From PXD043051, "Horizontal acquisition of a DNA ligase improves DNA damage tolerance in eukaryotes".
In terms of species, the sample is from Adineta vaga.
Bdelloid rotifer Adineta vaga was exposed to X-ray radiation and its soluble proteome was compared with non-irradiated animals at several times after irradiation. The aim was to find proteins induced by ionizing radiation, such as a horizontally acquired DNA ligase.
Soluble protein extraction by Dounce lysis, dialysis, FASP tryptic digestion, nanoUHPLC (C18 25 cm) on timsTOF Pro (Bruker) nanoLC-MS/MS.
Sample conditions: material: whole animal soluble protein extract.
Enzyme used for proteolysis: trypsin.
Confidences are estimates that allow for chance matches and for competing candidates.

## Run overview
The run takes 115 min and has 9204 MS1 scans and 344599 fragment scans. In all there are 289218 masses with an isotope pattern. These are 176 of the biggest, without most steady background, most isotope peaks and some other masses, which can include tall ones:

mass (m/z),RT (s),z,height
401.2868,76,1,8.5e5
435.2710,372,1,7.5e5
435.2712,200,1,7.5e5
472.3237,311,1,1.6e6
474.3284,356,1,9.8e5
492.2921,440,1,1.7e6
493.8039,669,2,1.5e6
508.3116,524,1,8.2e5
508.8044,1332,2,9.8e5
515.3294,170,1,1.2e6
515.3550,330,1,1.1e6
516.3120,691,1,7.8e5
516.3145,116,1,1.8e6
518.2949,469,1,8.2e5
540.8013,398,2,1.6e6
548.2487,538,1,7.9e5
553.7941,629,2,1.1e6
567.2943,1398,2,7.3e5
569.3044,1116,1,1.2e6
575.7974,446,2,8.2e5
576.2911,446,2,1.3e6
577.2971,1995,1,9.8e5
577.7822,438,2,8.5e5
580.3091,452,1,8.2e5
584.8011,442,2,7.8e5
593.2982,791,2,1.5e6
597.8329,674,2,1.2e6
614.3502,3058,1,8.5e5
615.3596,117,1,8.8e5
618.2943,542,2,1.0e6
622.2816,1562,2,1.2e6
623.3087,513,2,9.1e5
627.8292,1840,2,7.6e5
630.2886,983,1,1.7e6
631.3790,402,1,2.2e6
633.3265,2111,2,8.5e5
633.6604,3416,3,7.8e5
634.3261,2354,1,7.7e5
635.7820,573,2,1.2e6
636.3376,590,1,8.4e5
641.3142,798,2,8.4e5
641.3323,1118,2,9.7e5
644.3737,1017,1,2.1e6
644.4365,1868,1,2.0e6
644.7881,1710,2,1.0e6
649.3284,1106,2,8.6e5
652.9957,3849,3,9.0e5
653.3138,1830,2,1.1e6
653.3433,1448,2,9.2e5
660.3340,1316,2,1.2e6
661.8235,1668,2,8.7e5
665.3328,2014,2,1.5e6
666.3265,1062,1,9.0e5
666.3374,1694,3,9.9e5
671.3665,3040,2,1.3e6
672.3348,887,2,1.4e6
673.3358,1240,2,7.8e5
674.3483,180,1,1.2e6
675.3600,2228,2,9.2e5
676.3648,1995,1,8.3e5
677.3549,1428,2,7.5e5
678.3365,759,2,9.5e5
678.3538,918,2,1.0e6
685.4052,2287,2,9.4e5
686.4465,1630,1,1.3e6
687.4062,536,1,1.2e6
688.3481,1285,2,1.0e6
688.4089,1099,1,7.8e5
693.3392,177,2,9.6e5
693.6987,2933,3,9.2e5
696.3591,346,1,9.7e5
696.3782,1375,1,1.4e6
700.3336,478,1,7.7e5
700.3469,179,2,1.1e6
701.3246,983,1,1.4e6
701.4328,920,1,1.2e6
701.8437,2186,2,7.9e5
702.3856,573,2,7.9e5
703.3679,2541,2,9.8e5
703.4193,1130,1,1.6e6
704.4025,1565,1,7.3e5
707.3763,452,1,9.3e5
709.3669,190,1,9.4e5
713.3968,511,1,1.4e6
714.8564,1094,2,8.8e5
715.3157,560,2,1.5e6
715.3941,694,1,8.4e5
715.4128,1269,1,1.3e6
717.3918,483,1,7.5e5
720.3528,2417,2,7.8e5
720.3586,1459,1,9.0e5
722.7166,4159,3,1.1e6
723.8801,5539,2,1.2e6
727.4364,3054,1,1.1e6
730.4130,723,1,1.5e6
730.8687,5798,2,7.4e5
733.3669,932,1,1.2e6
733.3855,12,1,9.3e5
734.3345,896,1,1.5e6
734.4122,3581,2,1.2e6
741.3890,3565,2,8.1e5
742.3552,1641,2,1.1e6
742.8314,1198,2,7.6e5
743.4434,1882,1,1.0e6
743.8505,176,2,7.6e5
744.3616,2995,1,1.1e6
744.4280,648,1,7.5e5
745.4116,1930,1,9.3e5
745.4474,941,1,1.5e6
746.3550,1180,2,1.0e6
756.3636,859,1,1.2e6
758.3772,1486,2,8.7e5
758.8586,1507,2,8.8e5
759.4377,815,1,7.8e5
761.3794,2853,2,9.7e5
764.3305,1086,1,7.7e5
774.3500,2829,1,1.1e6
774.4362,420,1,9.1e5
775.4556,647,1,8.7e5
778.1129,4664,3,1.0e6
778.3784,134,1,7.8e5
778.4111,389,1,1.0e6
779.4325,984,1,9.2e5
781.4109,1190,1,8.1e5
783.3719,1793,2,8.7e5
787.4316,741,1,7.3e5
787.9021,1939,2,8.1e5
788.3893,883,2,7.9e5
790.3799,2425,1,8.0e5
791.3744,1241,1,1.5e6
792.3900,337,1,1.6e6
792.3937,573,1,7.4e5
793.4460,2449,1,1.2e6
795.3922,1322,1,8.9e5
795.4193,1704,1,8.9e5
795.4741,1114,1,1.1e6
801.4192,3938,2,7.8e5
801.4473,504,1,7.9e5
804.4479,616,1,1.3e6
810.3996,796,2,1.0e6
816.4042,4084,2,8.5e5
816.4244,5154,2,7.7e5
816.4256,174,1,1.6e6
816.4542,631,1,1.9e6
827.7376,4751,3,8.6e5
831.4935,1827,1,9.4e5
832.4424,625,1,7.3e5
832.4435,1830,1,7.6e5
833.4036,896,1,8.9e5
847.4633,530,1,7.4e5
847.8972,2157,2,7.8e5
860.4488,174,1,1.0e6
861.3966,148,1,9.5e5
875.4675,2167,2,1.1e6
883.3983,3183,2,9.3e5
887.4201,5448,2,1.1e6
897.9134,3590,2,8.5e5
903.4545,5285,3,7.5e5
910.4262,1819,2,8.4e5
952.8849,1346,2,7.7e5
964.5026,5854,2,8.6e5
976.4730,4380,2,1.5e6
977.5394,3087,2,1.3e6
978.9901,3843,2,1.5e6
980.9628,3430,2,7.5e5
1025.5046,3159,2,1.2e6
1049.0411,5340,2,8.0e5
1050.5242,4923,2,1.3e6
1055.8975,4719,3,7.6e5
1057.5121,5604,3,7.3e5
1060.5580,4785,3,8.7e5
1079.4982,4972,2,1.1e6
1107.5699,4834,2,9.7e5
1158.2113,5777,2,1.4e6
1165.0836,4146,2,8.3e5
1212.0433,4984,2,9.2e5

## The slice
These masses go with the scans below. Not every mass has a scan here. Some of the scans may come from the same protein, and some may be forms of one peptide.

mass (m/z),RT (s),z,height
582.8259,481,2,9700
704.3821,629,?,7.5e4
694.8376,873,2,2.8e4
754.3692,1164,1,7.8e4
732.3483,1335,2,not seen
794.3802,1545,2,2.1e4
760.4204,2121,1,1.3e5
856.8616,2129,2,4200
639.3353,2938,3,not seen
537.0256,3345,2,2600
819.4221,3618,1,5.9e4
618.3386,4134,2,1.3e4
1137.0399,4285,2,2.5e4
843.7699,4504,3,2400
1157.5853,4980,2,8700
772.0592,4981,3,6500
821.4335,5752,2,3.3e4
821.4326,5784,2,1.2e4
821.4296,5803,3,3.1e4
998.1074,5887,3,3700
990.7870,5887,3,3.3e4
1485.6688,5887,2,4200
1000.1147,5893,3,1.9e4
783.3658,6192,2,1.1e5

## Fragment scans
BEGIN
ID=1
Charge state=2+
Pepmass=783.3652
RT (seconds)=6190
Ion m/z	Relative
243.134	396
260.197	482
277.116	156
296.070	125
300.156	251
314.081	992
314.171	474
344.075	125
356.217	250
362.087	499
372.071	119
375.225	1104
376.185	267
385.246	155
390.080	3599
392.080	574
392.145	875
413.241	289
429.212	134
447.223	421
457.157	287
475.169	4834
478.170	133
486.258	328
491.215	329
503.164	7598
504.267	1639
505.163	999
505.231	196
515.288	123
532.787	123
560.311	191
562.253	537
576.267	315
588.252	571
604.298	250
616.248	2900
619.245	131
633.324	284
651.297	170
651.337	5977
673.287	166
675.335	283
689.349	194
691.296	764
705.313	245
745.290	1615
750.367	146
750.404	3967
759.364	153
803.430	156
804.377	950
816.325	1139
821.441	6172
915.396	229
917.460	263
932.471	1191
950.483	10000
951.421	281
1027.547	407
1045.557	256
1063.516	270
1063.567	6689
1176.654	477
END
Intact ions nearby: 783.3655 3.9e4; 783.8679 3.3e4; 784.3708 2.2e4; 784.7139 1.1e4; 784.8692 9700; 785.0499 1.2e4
Assignment: none found

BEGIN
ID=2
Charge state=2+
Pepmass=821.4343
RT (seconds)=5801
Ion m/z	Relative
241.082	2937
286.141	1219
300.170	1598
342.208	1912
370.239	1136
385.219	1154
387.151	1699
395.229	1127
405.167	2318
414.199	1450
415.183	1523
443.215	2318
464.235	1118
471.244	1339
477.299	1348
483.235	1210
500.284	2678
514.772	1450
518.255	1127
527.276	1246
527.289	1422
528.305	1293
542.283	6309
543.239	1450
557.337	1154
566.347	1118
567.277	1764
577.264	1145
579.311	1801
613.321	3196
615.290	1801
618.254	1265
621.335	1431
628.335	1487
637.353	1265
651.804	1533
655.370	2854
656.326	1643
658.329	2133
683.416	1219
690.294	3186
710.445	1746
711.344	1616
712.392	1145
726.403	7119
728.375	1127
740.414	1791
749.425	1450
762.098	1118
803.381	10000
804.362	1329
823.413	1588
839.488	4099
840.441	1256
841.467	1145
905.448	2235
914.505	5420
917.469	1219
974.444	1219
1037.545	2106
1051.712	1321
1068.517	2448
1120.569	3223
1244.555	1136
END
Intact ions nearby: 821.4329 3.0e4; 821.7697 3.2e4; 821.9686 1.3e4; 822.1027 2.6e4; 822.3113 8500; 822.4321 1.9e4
Assignment: unknown

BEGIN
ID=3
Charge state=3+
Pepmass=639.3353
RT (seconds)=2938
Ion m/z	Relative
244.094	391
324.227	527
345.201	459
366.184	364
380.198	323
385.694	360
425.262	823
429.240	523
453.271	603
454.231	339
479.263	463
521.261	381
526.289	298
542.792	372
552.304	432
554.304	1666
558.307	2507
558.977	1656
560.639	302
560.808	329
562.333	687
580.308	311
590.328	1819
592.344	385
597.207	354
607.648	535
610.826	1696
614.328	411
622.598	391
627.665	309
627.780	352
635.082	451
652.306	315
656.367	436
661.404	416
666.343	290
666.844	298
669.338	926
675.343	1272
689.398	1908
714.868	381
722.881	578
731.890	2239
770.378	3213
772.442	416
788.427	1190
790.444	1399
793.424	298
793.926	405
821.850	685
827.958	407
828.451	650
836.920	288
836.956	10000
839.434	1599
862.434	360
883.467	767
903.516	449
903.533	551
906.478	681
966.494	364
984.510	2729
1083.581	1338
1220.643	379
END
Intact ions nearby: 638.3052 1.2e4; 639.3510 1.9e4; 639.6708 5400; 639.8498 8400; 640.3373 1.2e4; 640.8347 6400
Assignment: DQPLIEHVTITDEHIR 99%
Labelled peaks:
836.956,y14++
770.378,y6+
984.510,y8+
558.307,y14+++
731.890,y12++
689.398,internal PLIEHV
590.328,internal PLIEH
610.826,y10++
554.304,y4+
1083.581,y9+
675.343,y11++
788.427,y13++
669.338,y5+
425.262,y3+
883.467,y7+
828.451,y14-NH3++
453.271,internal PLIE
722.881,y12-H2O++
324.227,internal PLI
479.263,internal IEHV
827.958,y14-H2O++
244.094,b2+
1220.643,y10+
966.494,y8-H2O+
385.694,y6++
862.434,b15-H2O++
454.231,b4+
652.306,y5-NH3+
666.844,y11-NH3++
666.343,y11-H2O++

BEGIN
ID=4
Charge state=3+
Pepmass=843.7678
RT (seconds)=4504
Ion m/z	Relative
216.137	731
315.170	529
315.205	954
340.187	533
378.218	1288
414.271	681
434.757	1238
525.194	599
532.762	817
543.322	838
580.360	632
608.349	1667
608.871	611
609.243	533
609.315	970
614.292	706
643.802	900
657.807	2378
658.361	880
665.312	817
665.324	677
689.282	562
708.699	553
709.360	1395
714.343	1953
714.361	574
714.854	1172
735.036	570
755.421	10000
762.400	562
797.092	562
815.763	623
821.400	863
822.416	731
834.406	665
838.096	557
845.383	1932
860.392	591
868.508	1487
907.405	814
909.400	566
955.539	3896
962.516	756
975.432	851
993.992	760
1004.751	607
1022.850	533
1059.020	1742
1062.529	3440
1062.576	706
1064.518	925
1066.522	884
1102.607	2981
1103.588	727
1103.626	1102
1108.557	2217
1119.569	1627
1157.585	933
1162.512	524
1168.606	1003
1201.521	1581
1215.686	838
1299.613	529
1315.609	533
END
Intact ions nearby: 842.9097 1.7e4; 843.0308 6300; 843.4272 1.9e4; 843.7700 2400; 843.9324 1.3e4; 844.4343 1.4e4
Assignment: SKVVESDDDPELLFSIPFHGAVK 99%
Labelled peaks:
755.421,y7+
955.539,y9+
1102.607,y10+
657.807,b12++
714.343,b13++
608.349,y11++
1201.521,b11+
868.508,y8+
378.218,y7++
434.757,y8++
609.315,internal PFHGAV
315.205,b3+
1157.585,y21++
658.361,y6+
975.432,b9+
543.322,b5+
1215.686,y11+
993.992,y18++
216.137,b2+
414.271,b4+
860.392,b8+
838.096,precursor-NH3+++
340.187,internal PEL

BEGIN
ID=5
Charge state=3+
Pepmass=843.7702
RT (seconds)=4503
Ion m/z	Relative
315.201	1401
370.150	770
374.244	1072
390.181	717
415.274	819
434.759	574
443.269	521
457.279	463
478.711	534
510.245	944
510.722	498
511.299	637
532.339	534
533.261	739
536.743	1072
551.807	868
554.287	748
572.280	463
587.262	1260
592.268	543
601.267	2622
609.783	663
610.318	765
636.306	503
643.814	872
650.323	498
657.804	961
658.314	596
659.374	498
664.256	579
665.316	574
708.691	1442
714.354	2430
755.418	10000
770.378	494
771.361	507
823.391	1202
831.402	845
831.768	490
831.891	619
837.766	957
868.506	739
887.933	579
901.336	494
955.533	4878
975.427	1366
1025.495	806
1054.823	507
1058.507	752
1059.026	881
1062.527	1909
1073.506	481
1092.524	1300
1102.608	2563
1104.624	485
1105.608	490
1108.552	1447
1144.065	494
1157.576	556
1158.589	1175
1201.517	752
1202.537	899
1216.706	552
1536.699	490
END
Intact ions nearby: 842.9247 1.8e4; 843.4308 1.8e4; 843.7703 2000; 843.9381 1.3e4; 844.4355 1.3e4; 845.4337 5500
The same precursor as scan 4 and at about the same time. The peaks in common include scan 4's b12++, b13++, y7+, y8+, y8++, y9+, y10+ and y21++.
Assignment: SKVVESDDDPELLFSIPFHGAVK 99%
Labelled peaks:
755.418,y7+
955.533,y9+
601.267,b11++
1102.608,y10+
714.354,b13++
315.201,b3+
975.427,b9+
374.244,y4+
536.743,b10++
657.804,b12++
837.766,precursor-H2O+++
510.245,internal PFHGA
551.807,y10++
831.402,b15++
1058.507,y19++
1201.517,b11+
868.506,y8+
511.299,y5+
887.933,b16++
434.759,y8++
1157.576,y21++
592.268,b11-H2O++

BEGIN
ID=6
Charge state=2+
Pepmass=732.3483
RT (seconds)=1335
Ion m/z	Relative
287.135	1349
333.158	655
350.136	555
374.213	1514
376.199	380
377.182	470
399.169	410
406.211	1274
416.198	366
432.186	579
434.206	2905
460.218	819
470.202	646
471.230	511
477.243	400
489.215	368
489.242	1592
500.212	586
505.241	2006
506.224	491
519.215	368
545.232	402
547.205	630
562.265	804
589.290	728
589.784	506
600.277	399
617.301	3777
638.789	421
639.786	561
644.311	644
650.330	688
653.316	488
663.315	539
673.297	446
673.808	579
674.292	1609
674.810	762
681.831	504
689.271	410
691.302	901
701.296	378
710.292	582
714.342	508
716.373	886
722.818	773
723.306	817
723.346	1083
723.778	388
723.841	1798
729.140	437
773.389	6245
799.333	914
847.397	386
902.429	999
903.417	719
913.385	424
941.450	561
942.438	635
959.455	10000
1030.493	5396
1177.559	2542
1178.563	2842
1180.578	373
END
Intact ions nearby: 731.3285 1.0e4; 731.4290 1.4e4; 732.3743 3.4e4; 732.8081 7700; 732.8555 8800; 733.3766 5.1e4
Assignment: TGQFAGDGVQEQAR 99%
Labelled peaks:
959.455,y9+
1030.493,y10+
434.206,b4+
1178.563,y11+ isotope
1177.559,y11+
505.241,b5+
723.841,precursor-NH3++
374.213,y3+
287.135,b3+
406.211,a4+
723.346,precursor-H2O++
902.429,y8+
562.265,b6+
589.290,y11++
333.158,internal GQF
644.311,y12-H2O++
942.438,y9-NH3+
941.450,y9-H2O+
471.230,y9-H2O++
681.831,y13++
653.316,y12++
545.232,b6-NH3+
477.243,a5+
416.198,b4-H2O+

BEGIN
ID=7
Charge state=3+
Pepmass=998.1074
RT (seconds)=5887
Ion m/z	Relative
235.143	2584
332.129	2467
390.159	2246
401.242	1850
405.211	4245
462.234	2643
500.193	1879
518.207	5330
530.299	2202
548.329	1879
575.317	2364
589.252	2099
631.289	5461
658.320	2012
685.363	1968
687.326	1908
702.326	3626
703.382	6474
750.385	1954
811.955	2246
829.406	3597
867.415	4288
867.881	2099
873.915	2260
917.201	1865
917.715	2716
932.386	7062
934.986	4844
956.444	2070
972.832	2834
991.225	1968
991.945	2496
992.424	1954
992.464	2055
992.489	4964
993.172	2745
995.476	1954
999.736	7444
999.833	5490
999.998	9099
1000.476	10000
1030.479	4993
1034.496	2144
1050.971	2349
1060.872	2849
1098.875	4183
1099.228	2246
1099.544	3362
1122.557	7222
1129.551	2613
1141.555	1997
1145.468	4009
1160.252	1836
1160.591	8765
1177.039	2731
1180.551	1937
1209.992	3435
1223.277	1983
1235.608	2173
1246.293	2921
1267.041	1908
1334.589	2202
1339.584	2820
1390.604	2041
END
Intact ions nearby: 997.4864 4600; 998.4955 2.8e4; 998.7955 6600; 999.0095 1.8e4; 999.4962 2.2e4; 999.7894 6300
Assignment: TNVFLQDMNDFAAMNEVYSEIFTDR, carrying a sodium ion in place of a proton (+21.982 Da) at an undetermined site 40%
Labelled peaks:
703.382,b6+
1030.479,y8+
867.415,y7+
1145.468,y19++
1339.584,y22++
462.234,b4+
1129.551,y9+
575.317,b5+
685.363,b6-H2O+
992.424,precursor-NH3+++

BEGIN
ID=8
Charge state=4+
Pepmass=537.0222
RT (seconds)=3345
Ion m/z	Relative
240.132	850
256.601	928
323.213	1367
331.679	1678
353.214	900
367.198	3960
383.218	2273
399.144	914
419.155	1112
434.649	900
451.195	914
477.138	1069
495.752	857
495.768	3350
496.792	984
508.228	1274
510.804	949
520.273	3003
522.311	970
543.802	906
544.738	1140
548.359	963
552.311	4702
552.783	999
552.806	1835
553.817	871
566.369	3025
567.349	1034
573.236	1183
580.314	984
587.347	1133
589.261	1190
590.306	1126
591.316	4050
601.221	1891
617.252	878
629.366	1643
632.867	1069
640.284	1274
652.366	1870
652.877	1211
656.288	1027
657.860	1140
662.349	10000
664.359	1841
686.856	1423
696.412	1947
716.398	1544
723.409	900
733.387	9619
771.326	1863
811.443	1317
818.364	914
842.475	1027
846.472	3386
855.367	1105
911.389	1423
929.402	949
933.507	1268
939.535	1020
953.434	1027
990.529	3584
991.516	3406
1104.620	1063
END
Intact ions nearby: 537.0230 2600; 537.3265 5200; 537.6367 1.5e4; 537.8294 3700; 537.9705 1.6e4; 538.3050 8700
Assignment: no reliable match

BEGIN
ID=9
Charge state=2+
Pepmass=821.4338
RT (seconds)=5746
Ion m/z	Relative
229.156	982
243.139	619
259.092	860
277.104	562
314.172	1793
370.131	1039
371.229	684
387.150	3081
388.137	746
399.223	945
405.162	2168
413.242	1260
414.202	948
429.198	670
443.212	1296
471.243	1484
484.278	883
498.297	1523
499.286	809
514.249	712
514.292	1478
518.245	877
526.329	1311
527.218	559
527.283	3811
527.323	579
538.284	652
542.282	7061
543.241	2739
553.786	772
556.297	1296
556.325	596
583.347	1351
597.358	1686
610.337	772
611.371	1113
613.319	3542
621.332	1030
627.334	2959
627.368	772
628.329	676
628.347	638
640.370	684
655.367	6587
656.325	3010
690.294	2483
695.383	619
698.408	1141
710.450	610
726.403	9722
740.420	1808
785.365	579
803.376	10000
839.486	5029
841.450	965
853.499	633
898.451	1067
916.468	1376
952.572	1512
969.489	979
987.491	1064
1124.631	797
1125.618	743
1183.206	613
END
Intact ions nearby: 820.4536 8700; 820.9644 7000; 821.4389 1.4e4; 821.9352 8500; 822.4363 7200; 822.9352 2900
Assignment: not identified

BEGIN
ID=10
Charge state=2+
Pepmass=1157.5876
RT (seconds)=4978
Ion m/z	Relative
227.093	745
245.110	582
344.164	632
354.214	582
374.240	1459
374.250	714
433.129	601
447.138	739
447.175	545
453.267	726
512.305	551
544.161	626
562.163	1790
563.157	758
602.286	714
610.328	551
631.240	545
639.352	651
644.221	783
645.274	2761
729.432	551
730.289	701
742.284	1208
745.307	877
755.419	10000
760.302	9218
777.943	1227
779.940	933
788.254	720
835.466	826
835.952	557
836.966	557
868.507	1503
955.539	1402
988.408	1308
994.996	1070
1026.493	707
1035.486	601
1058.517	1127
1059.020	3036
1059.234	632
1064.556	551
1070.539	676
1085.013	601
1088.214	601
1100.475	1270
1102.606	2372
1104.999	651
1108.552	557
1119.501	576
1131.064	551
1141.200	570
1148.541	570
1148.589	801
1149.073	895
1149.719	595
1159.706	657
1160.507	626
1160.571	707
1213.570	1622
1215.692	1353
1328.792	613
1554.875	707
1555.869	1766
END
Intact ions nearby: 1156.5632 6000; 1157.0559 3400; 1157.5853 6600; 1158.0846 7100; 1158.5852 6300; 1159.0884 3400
Relative to scan 4, this peptide measures about 215.12 Da lighter. Recurring here: that scan's y7+, y8+, y9+, y10+ and y11+. Shifted by that mass: that scan's b8+ to 645.274 (b6+ here), b9+ to 760.302 (b7+ here).
Assignment: VVESDDDPELLFSIPFHGAVK 99%
Labelled peaks:
755.419,y7+
760.302,b7+
645.274,b6+
1102.606,y10+
868.507,y8+
374.240,y4+
955.539,y9+
1215.692,y11+
777.943,y14++
742.284,b7-H2O+
1058.517,y19++
1149.073,precursor-NH3++
1148.589,precursor-H2O++
447.138,internal ESDD
1554.875,y14+

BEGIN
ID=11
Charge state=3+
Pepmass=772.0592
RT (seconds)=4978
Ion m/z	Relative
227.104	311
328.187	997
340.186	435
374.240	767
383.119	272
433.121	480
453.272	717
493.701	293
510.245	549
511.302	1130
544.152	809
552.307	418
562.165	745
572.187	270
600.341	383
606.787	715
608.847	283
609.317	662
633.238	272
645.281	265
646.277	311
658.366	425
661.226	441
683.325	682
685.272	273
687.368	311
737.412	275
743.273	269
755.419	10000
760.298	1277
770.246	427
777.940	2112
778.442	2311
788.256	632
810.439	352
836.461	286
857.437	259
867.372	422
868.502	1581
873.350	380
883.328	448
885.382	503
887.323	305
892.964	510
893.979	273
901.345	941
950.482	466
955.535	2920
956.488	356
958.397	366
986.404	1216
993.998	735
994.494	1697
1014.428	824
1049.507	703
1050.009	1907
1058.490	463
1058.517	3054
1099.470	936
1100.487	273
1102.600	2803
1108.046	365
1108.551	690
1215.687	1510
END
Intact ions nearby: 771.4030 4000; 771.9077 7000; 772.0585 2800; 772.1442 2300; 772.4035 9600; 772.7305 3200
The same neutral mass as scan 10, at another charge and at about the same time. Recurring here: that scan's y4+, y7+, y8+, y9+, y10+, y11+, y14++ and y19++.
Assignment: VVESDDDPELLFSIPFHGAVK 99%
Labelled peaks:
755.419,y7+
1058.517,y19++
955.535,y9+
1102.600,y10+
778.442,y14++ isotope
777.940,y14++
1050.009,y19-NH3++
994.494,y18++ isotope
868.502,y8+
1215.687,y11+
760.298,b7+
986.404,b9+
511.302,y5+
328.187,b3+
1099.470,b10+
374.240,y4+
993.998,y18++
453.272,internal PELL
1049.507,y19-H2O++
1108.551,y20++ isotope
609.317,internal PFHGAV
510.245,internal PFHGA
892.964,y16++
433.121,internal SDDD
950.482,y17++
340.186,internal PEL
658.366,y6+
600.341,internal PELLF
958.397,a9+
1108.046,y20++
227.104,internal PE
687.368,internal PELLFS
645.281,b6+

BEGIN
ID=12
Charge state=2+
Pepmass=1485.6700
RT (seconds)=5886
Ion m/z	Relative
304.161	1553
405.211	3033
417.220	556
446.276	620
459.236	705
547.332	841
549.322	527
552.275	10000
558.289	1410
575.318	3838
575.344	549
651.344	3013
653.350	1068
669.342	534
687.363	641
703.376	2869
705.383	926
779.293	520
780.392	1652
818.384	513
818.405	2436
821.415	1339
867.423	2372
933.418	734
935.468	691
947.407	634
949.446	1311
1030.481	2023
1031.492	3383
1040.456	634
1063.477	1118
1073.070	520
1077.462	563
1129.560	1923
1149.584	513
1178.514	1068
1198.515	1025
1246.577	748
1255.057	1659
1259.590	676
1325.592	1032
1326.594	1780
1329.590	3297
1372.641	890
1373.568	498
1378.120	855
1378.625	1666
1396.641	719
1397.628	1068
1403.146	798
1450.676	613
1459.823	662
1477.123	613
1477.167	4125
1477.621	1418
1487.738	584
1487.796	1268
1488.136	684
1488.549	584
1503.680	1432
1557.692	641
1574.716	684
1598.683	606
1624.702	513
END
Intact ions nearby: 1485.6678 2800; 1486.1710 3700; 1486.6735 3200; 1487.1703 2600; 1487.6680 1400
Assignment: TNVFLQDMNDFAAMNEVYSEIFTDR 99%
Labelled peaks:
1477.167,precursor-NH3++
575.318,b5+
651.344,y5+
703.376,b6+
818.405,b7+
867.423,y7+
1030.481,y8+
1129.560,y9+
1378.625,b12-H2O+
1255.057,y21++
780.392,y6+
1503.680,y12+
558.289,b5-NH3+
949.446,b8+
1063.477,b9+
1178.514,b10+
1325.592,b11+
1198.515,y20++
1372.641,y11+
1378.120,y23++
1396.641,b12+
1574.716,y13+
1557.692,y13-NH3+
1598.683,b14+

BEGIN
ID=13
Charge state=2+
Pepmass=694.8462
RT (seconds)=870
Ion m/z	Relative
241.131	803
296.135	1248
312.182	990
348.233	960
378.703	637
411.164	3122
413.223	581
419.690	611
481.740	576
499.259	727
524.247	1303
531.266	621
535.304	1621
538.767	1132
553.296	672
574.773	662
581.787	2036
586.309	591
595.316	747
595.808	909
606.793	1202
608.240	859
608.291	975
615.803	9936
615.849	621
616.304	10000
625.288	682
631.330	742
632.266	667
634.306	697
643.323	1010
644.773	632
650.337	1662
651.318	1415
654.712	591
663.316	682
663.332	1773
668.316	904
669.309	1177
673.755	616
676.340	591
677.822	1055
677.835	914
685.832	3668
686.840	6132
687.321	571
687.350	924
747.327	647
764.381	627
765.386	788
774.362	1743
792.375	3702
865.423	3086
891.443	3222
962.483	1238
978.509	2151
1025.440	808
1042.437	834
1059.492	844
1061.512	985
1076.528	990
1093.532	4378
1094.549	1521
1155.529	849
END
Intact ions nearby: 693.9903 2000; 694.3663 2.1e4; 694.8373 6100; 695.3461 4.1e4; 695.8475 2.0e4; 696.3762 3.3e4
Assignment: SAHDLTNDSTLSK 90%
Labelled peaks:
616.304,y11++ isotope
615.803,y11++
1093.532,y10+
685.832,precursor-H2O++
411.164,b4+
865.423,y8+
978.509,y9+
650.337,y6+
535.304,y5+
651.318,y12++
524.247,b5+
296.135,b3+
606.793,y11-H2O++
538.767,y10-NH3++
1076.528,y10-NH3+
1155.529,b11+
1042.437,b10+
625.288,b6+
764.381,y7+

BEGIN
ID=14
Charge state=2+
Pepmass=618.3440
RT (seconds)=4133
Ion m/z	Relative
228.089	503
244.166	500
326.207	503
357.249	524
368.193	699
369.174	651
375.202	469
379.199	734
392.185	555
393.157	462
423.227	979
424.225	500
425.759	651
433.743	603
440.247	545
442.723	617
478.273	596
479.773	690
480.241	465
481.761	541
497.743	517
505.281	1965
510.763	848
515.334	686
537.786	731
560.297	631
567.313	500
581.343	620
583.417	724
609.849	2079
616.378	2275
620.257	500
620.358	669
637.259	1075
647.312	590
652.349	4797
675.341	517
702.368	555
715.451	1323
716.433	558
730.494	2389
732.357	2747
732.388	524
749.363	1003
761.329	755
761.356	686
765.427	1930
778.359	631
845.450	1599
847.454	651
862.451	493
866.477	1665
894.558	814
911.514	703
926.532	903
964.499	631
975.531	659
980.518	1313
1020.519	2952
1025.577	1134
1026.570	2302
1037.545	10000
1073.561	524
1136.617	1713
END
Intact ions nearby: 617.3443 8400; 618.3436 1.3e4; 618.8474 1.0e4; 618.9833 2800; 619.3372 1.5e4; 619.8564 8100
Assignment: VVGNTLFNMLK 99%
Labelled peaks:
1037.545,y9+
652.349,y5+
1020.519,y9-NH3+
505.281,y4+
765.427,y6+
1136.617,y10+
866.477,y7+
845.450,b8+
980.518,y8+
510.763,y9-NH3++
560.297,y10-NH3++
433.743,y7++
481.761,y8-H2O++
567.313,b6-NH3+
375.202,internal LFN
393.157,internal FNM

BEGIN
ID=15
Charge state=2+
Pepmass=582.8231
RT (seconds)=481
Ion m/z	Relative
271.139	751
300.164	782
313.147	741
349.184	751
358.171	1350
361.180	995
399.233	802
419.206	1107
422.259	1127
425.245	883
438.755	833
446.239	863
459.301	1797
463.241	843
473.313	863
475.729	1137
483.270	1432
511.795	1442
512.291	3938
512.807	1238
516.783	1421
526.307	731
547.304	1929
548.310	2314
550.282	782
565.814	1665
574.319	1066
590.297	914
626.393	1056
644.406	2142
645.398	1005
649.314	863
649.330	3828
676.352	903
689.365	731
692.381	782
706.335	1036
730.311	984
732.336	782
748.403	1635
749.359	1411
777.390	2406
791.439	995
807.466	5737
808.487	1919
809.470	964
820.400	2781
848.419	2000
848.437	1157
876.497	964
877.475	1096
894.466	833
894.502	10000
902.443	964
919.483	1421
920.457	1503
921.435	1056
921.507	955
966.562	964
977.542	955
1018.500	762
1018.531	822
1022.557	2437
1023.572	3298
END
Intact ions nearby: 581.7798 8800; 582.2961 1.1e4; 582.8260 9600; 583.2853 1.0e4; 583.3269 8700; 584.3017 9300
Assignment: AAGASYK[+57.0215]NVVK 75%
Labelled peaks:
894.502,y7+
807.466,y6+
820.400,b8+
1022.557,y9+
644.406,y5+
547.304,y10++
459.301,y4+
483.270,y8++
358.171,b5+
877.475,y7-NH3+
876.497,y7-H2O+
902.443,b9-NH3+
438.755,y7-H2O++
1018.531,b10+
399.233,internal K[+57.0215]NV
271.139,b4+

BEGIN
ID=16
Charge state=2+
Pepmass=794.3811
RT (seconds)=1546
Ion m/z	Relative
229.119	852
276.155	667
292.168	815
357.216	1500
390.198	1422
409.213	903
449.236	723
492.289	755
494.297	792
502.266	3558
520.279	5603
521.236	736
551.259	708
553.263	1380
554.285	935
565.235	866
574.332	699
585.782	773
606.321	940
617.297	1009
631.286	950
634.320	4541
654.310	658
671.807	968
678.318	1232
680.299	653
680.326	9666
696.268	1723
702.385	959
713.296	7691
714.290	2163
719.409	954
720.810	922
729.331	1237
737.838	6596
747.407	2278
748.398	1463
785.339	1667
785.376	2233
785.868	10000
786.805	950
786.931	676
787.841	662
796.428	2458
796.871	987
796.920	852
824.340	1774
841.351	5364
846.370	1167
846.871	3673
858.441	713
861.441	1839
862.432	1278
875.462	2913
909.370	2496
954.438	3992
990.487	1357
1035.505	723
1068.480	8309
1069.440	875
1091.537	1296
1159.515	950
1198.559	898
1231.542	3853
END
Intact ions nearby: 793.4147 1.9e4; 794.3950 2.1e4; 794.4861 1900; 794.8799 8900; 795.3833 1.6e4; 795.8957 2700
Assignment: IDKYNLQC[+57.0215]YNEK 99%
Labelled peaks:
785.868,precursor-NH3++
680.326,y10++
1068.480,y8+
713.296,y5+
737.838,y11++
520.279,b4+
841.351,y6+
634.320,b5+
954.438,y7+
1231.542,y9+
502.266,b4-H2O+
875.462,b7+
747.407,b6+
785.376,precursor-H2O++
696.268,y5-NH3+
357.216,b3+
390.198,y3+
553.263,y4+
729.331,y11-NH3++
617.297,b5-NH3+
671.807,y10-NH3++
719.409,a6+
1198.559,b9+
229.119,b2+
292.168,internal KY
521.236,internal DKYN
1035.505,b8+
858.441,b7-NH3+
276.155,y2+

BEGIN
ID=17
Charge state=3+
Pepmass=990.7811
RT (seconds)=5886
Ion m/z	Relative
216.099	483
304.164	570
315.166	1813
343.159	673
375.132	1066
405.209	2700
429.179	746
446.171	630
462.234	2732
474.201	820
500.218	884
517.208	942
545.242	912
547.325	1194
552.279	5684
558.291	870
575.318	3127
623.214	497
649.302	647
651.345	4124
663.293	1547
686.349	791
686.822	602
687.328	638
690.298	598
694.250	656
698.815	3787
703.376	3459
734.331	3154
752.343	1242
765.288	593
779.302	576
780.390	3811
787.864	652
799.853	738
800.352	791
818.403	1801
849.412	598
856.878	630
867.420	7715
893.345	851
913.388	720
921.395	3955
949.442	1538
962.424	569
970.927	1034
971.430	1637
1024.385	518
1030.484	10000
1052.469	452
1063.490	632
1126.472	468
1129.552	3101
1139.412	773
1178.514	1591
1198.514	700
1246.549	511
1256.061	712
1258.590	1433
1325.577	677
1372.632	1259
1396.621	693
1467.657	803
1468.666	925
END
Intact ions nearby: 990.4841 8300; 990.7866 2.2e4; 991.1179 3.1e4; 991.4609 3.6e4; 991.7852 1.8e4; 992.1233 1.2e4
Same neutral mass as scan 12, at another charge and at about the same time. Recurring here: that scan's b12+, y5+, y6+, y7+, y8+, y9+, y11+ and y20++.
Assignment: TNVFLQDMNDFAAMNEVYSEIFTDR 99%
Labelled peaks:
1030.484,y8+
867.420,y7+
651.345,y5+
780.390,y6+
703.376,b6+
575.318,b5+
1129.552,y9+
462.234,b4+
315.166,b3+
818.403,b7+
1178.514,b10+
949.442,b8+
1258.590,y10+
1372.632,y11+
752.343,y12++
547.325,a5+
375.132,internal QDM
1468.666,b13+ isotope
558.291,b5-NH3+
474.201,internal MNEV
1467.657,b13+
686.349,b6-NH3+
1198.514,y20++
1396.621,b12+
1325.577,b11+
343.159,internal NEV
787.864,y13++
687.328,y11++ isotope
1063.490,b9+
446.171,internal AMNE
686.822,y11++
849.412,y7-H2O+
1246.549,y21-NH3++
216.099,b2+

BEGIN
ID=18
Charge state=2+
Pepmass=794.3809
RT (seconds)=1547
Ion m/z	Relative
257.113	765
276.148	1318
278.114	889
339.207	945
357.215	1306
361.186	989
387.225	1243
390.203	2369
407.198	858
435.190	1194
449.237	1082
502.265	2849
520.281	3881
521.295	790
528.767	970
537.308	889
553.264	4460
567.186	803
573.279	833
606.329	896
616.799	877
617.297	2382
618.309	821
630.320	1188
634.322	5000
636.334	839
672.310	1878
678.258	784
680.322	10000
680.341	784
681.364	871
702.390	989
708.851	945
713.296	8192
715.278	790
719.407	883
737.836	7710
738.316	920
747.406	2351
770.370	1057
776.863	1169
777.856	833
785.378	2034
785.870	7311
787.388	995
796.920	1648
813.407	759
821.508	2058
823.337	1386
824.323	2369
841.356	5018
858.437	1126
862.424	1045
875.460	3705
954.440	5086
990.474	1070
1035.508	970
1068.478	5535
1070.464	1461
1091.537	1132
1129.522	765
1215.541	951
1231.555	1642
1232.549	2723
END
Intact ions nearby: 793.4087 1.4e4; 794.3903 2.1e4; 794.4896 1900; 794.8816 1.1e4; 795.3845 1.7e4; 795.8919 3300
Same precursor as scan 16 and at about the same time. Shared peaks include that scan's y4+, y5+, y6+, y7+, y8+, y9+, y10++ and y11++.
Assignment: IDKYNLQC[+57.0215]YNEK 99%
Labelled peaks:
680.322,y10++
713.296,y5+
737.836,y11++
785.870,precursor-NH3++
1068.478,y8+
954.440,y7+
841.356,y6+
634.322,b5+
553.264,y4+
520.281,b4+
875.460,b7+
502.265,b4-H2O+
617.297,b5-NH3+
390.203,y3+
824.323,y6-NH3+
747.406,b6+
785.378,precursor-H2O++
1231.555,y9+
823.337,y6-H2O+
357.215,b3+
858.437,b7-NH3+
1035.508,b8+
339.207,b3-H2O+
606.329,a5+
278.114,internal YN
719.407,a6+
407.198,internal DKY
567.186,internal C[+57.0215]YNE

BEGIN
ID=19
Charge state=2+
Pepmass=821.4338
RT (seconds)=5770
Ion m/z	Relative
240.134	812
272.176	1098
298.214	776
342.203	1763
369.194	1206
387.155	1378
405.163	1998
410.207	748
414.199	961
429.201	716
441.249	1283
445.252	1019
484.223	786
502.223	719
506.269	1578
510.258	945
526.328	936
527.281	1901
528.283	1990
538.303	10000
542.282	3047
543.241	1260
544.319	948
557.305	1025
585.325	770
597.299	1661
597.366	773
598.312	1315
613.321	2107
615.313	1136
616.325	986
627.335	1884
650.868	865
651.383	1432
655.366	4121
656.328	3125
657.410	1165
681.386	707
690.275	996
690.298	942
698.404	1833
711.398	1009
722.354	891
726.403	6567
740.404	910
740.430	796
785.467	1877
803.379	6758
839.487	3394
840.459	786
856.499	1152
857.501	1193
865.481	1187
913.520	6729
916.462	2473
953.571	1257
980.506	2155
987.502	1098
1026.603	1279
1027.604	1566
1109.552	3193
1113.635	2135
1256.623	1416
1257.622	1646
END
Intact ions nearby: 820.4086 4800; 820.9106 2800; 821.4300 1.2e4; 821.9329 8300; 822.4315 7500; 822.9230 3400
Assignment: unassigned

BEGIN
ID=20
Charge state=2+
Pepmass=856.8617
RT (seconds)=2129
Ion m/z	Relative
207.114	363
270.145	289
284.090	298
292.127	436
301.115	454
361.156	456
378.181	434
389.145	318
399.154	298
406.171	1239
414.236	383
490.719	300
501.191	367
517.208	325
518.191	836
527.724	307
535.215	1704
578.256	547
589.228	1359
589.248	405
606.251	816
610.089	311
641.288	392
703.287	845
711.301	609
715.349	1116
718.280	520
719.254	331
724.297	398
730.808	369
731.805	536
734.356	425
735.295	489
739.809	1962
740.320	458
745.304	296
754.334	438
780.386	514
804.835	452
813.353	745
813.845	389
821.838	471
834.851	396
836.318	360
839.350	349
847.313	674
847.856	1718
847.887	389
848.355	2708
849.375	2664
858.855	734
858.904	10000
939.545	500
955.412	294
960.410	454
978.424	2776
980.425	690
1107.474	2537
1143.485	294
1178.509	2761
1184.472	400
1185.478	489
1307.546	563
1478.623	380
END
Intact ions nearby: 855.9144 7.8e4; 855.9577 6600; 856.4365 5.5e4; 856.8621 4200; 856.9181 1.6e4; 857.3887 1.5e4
Assignment: SFGNEAEEDEEEVTK 99%
Labelled peaks:
978.424,y8+
1178.509,y10+
848.355,precursor-NH3++
849.375,y7+
1107.474,y9+
739.809,y13++
847.856,precursor-H2O++
535.215,b5+
589.228,b6-NH3+
406.171,b4+
518.191,b5-NH3+
606.251,b6+
813.353,y14++
847.313,b8-NH3+
711.301,y12++
1307.546,y11+
578.256,a6+
735.295,b7+
301.115,internal GNE
960.410,y8-H2O+
804.835,y14-NH3++
292.127,b3+
734.356,y6+
1478.623,y13+
730.808,y13-H2O++
207.114,a2+
517.208,b5-H2O+
389.145,b4-NH3+

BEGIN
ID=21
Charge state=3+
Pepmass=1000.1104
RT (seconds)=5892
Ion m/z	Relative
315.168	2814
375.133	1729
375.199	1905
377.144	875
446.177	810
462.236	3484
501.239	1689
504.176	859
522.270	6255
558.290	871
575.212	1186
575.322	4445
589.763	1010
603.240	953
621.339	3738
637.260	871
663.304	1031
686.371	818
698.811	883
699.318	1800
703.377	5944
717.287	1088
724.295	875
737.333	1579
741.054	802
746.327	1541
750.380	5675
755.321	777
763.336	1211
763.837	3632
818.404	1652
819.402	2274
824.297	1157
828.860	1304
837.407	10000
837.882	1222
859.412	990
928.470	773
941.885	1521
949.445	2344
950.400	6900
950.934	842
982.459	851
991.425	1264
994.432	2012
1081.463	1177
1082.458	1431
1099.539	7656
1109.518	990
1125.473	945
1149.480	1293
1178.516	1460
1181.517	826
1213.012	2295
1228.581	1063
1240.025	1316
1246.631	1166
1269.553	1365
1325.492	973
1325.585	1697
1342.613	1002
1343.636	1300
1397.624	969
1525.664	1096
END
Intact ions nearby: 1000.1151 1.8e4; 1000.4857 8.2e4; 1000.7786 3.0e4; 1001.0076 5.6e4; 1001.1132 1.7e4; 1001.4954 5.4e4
Assignment: TNVFLQDMNDFAAMNEVYS[+27.9949]EIFTDR 20% or TNVFLQDMNDFAAMNEVYSEIFT[+27.9949]DR 15%
Labelled peaks, taking the likeliest candidate:
703.377,b6+
575.322,b5+
462.236,b4+
315.168,b3+
949.445,b8+
994.432,precursor-NH3+++
375.133,internal QDM
1325.585,b11+
818.404,b7+
1178.516,b10+
1082.458,y18-NH3++
1269.553,y10-NH3+
828.860,y14-NH3++
377.144,internal NDF
558.290,b5-NH3+

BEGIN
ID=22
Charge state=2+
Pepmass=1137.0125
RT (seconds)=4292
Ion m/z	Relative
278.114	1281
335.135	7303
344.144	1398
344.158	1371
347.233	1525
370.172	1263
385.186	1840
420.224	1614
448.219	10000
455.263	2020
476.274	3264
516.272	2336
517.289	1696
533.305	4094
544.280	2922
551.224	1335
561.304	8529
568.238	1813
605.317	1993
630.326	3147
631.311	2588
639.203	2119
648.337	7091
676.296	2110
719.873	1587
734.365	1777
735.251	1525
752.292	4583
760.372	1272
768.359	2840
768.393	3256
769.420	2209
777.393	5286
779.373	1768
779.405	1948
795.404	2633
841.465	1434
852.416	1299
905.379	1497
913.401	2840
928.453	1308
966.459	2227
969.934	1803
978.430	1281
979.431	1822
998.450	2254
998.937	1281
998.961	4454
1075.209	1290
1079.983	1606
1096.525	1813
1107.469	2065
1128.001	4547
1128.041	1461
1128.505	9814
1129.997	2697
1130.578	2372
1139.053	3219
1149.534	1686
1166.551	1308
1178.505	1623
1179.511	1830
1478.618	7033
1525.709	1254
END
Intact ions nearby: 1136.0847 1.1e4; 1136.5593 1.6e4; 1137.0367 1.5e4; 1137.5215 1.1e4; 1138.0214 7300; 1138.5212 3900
Against scan 20, the neutral mass is about 560.30 Da heavier. Shared peaks include scan 20's y6+, y8+, y9+, y10+ and y13+. Moved by the same mass: that scan's b3+ to 852.416 (b8+ here), b4+ to 966.459 (b9+ here), b6+ to 1166.551 (b11+ here).
Assignment: NYGLLSFGNEAEEDEEEVTK 99%
Labelled peaks:
448.219,b4+
1128.505,precursor-NH3++
561.304,b5+
335.135,b3+
648.337,b6+
1478.618,y13+
777.393,b7-H2O+
1128.001,precursor-H2O++
998.961,y18++ isotope
533.305,a5+
476.274,y4+
630.326,b6-H2O+
544.280,b5-NH3+
913.401,y16++
795.404,b7+
631.311,b6-NH3+
998.450,y18++
966.459,b9+
1107.469,y9+
605.317,y5+
1179.511,y10+ isotope
969.934,y17++
734.365,y6+
1149.534,b11-NH3+
1178.505,y10+
420.224,a4+
1079.983,y19++
347.233,y3+
1166.551,b11+
852.416,b8+
278.114,b2+
978.430,y8+

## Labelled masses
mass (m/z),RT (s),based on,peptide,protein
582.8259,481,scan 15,AAGASYK[+57.0215]NVVK (uncertain),"Uncharacterized protein (A0A813M396), if the peptide is right"
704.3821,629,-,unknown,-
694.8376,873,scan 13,SAHDLTNDSTLSK,Spliceosome-associated protein CWC27 homolog (A0A815AHX6)
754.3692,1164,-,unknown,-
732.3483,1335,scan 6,TGQFAGDGVQEQAR,Uncharacterized protein (A0A813M396)
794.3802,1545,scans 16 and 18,IDKYNLQC[+57.0215]YNEK,a variant or close relative of Spliceosome-associated protein CWC27 homolog (A0A815AHX6)
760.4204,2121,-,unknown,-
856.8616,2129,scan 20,SFGNEAEEDEEEVTK,Spliceosome-associated protein CWC27 homolog (A0A815AHX6)
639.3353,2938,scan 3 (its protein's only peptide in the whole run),DQPLIEHVTITDEHIR,Uncharacterized protein (A0A813WU38) (rests on one peptide)
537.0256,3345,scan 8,unknown,-
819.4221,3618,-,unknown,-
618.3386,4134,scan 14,VVGNTLFNMLK,Spliceosome-associated protein CWC27 homolog (A0A815AHX6)
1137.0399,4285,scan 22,NYGLLSFGNEAEEDEEEVTK,Spliceosome-associated protein CWC27 homolog (A0A815AHX6)
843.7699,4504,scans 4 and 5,SKVVESDDDPELLFSIPFHGAVK,Spliceosome-associated protein CWC27 homolog (A0A815AHX6)
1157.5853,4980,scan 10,VVESDDDPELLFSIPFHGAVK,Spliceosome-associated protein CWC27 homolog (A0A815AHX6)
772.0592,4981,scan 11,VVESDDDPELLFSIPFHGAVK,Spliceosome-associated protein CWC27 homolog (A0A815AHX6)
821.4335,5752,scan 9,unknown,-
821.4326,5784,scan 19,unknown,-
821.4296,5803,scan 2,unknown,-
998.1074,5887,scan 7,"TNVFLQDMNDFAAMNEVYSEIFTDR, carrying a sodium ion in place of a proton (+21.982 Da) at an undetermined site (only a guess)","Uncharacterized protein (A0A813M396), if the peptide is right"
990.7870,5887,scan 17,TNVFLQDMNDFAAMNEVYSEIFTDR,Uncharacterized protein (A0A813M396)
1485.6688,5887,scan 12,TNVFLQDMNDFAAMNEVYSEIFTDR,Uncharacterized protein (A0A813M396)
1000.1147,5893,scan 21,TNVFLQDMNDFAAMNEVYS[+27.9949]EIFTDR (only a guess),"Uncharacterized protein (A0A813M396), if the peptide is right"
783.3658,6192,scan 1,unknown,-

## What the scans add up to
- Scans 4, 5, 10, 11, 13, 14, 16, 18, 20 and 22: 7 peptides of Spliceosome-associated protein CWC27 homolog (XAT740_LOCUS26714, A0A815AHX6, Adineta ricciae) or of its close relatives.
- Scans 6, 12 and 17: 2 peptides of Uncharacterized protein (BJG266_LOCUS11637, A0A813M396, Adineta steineri). These scans cover residues 45-58 and 81-105 of its 137 residues. Scans 7, 15 and 21 may belong here too.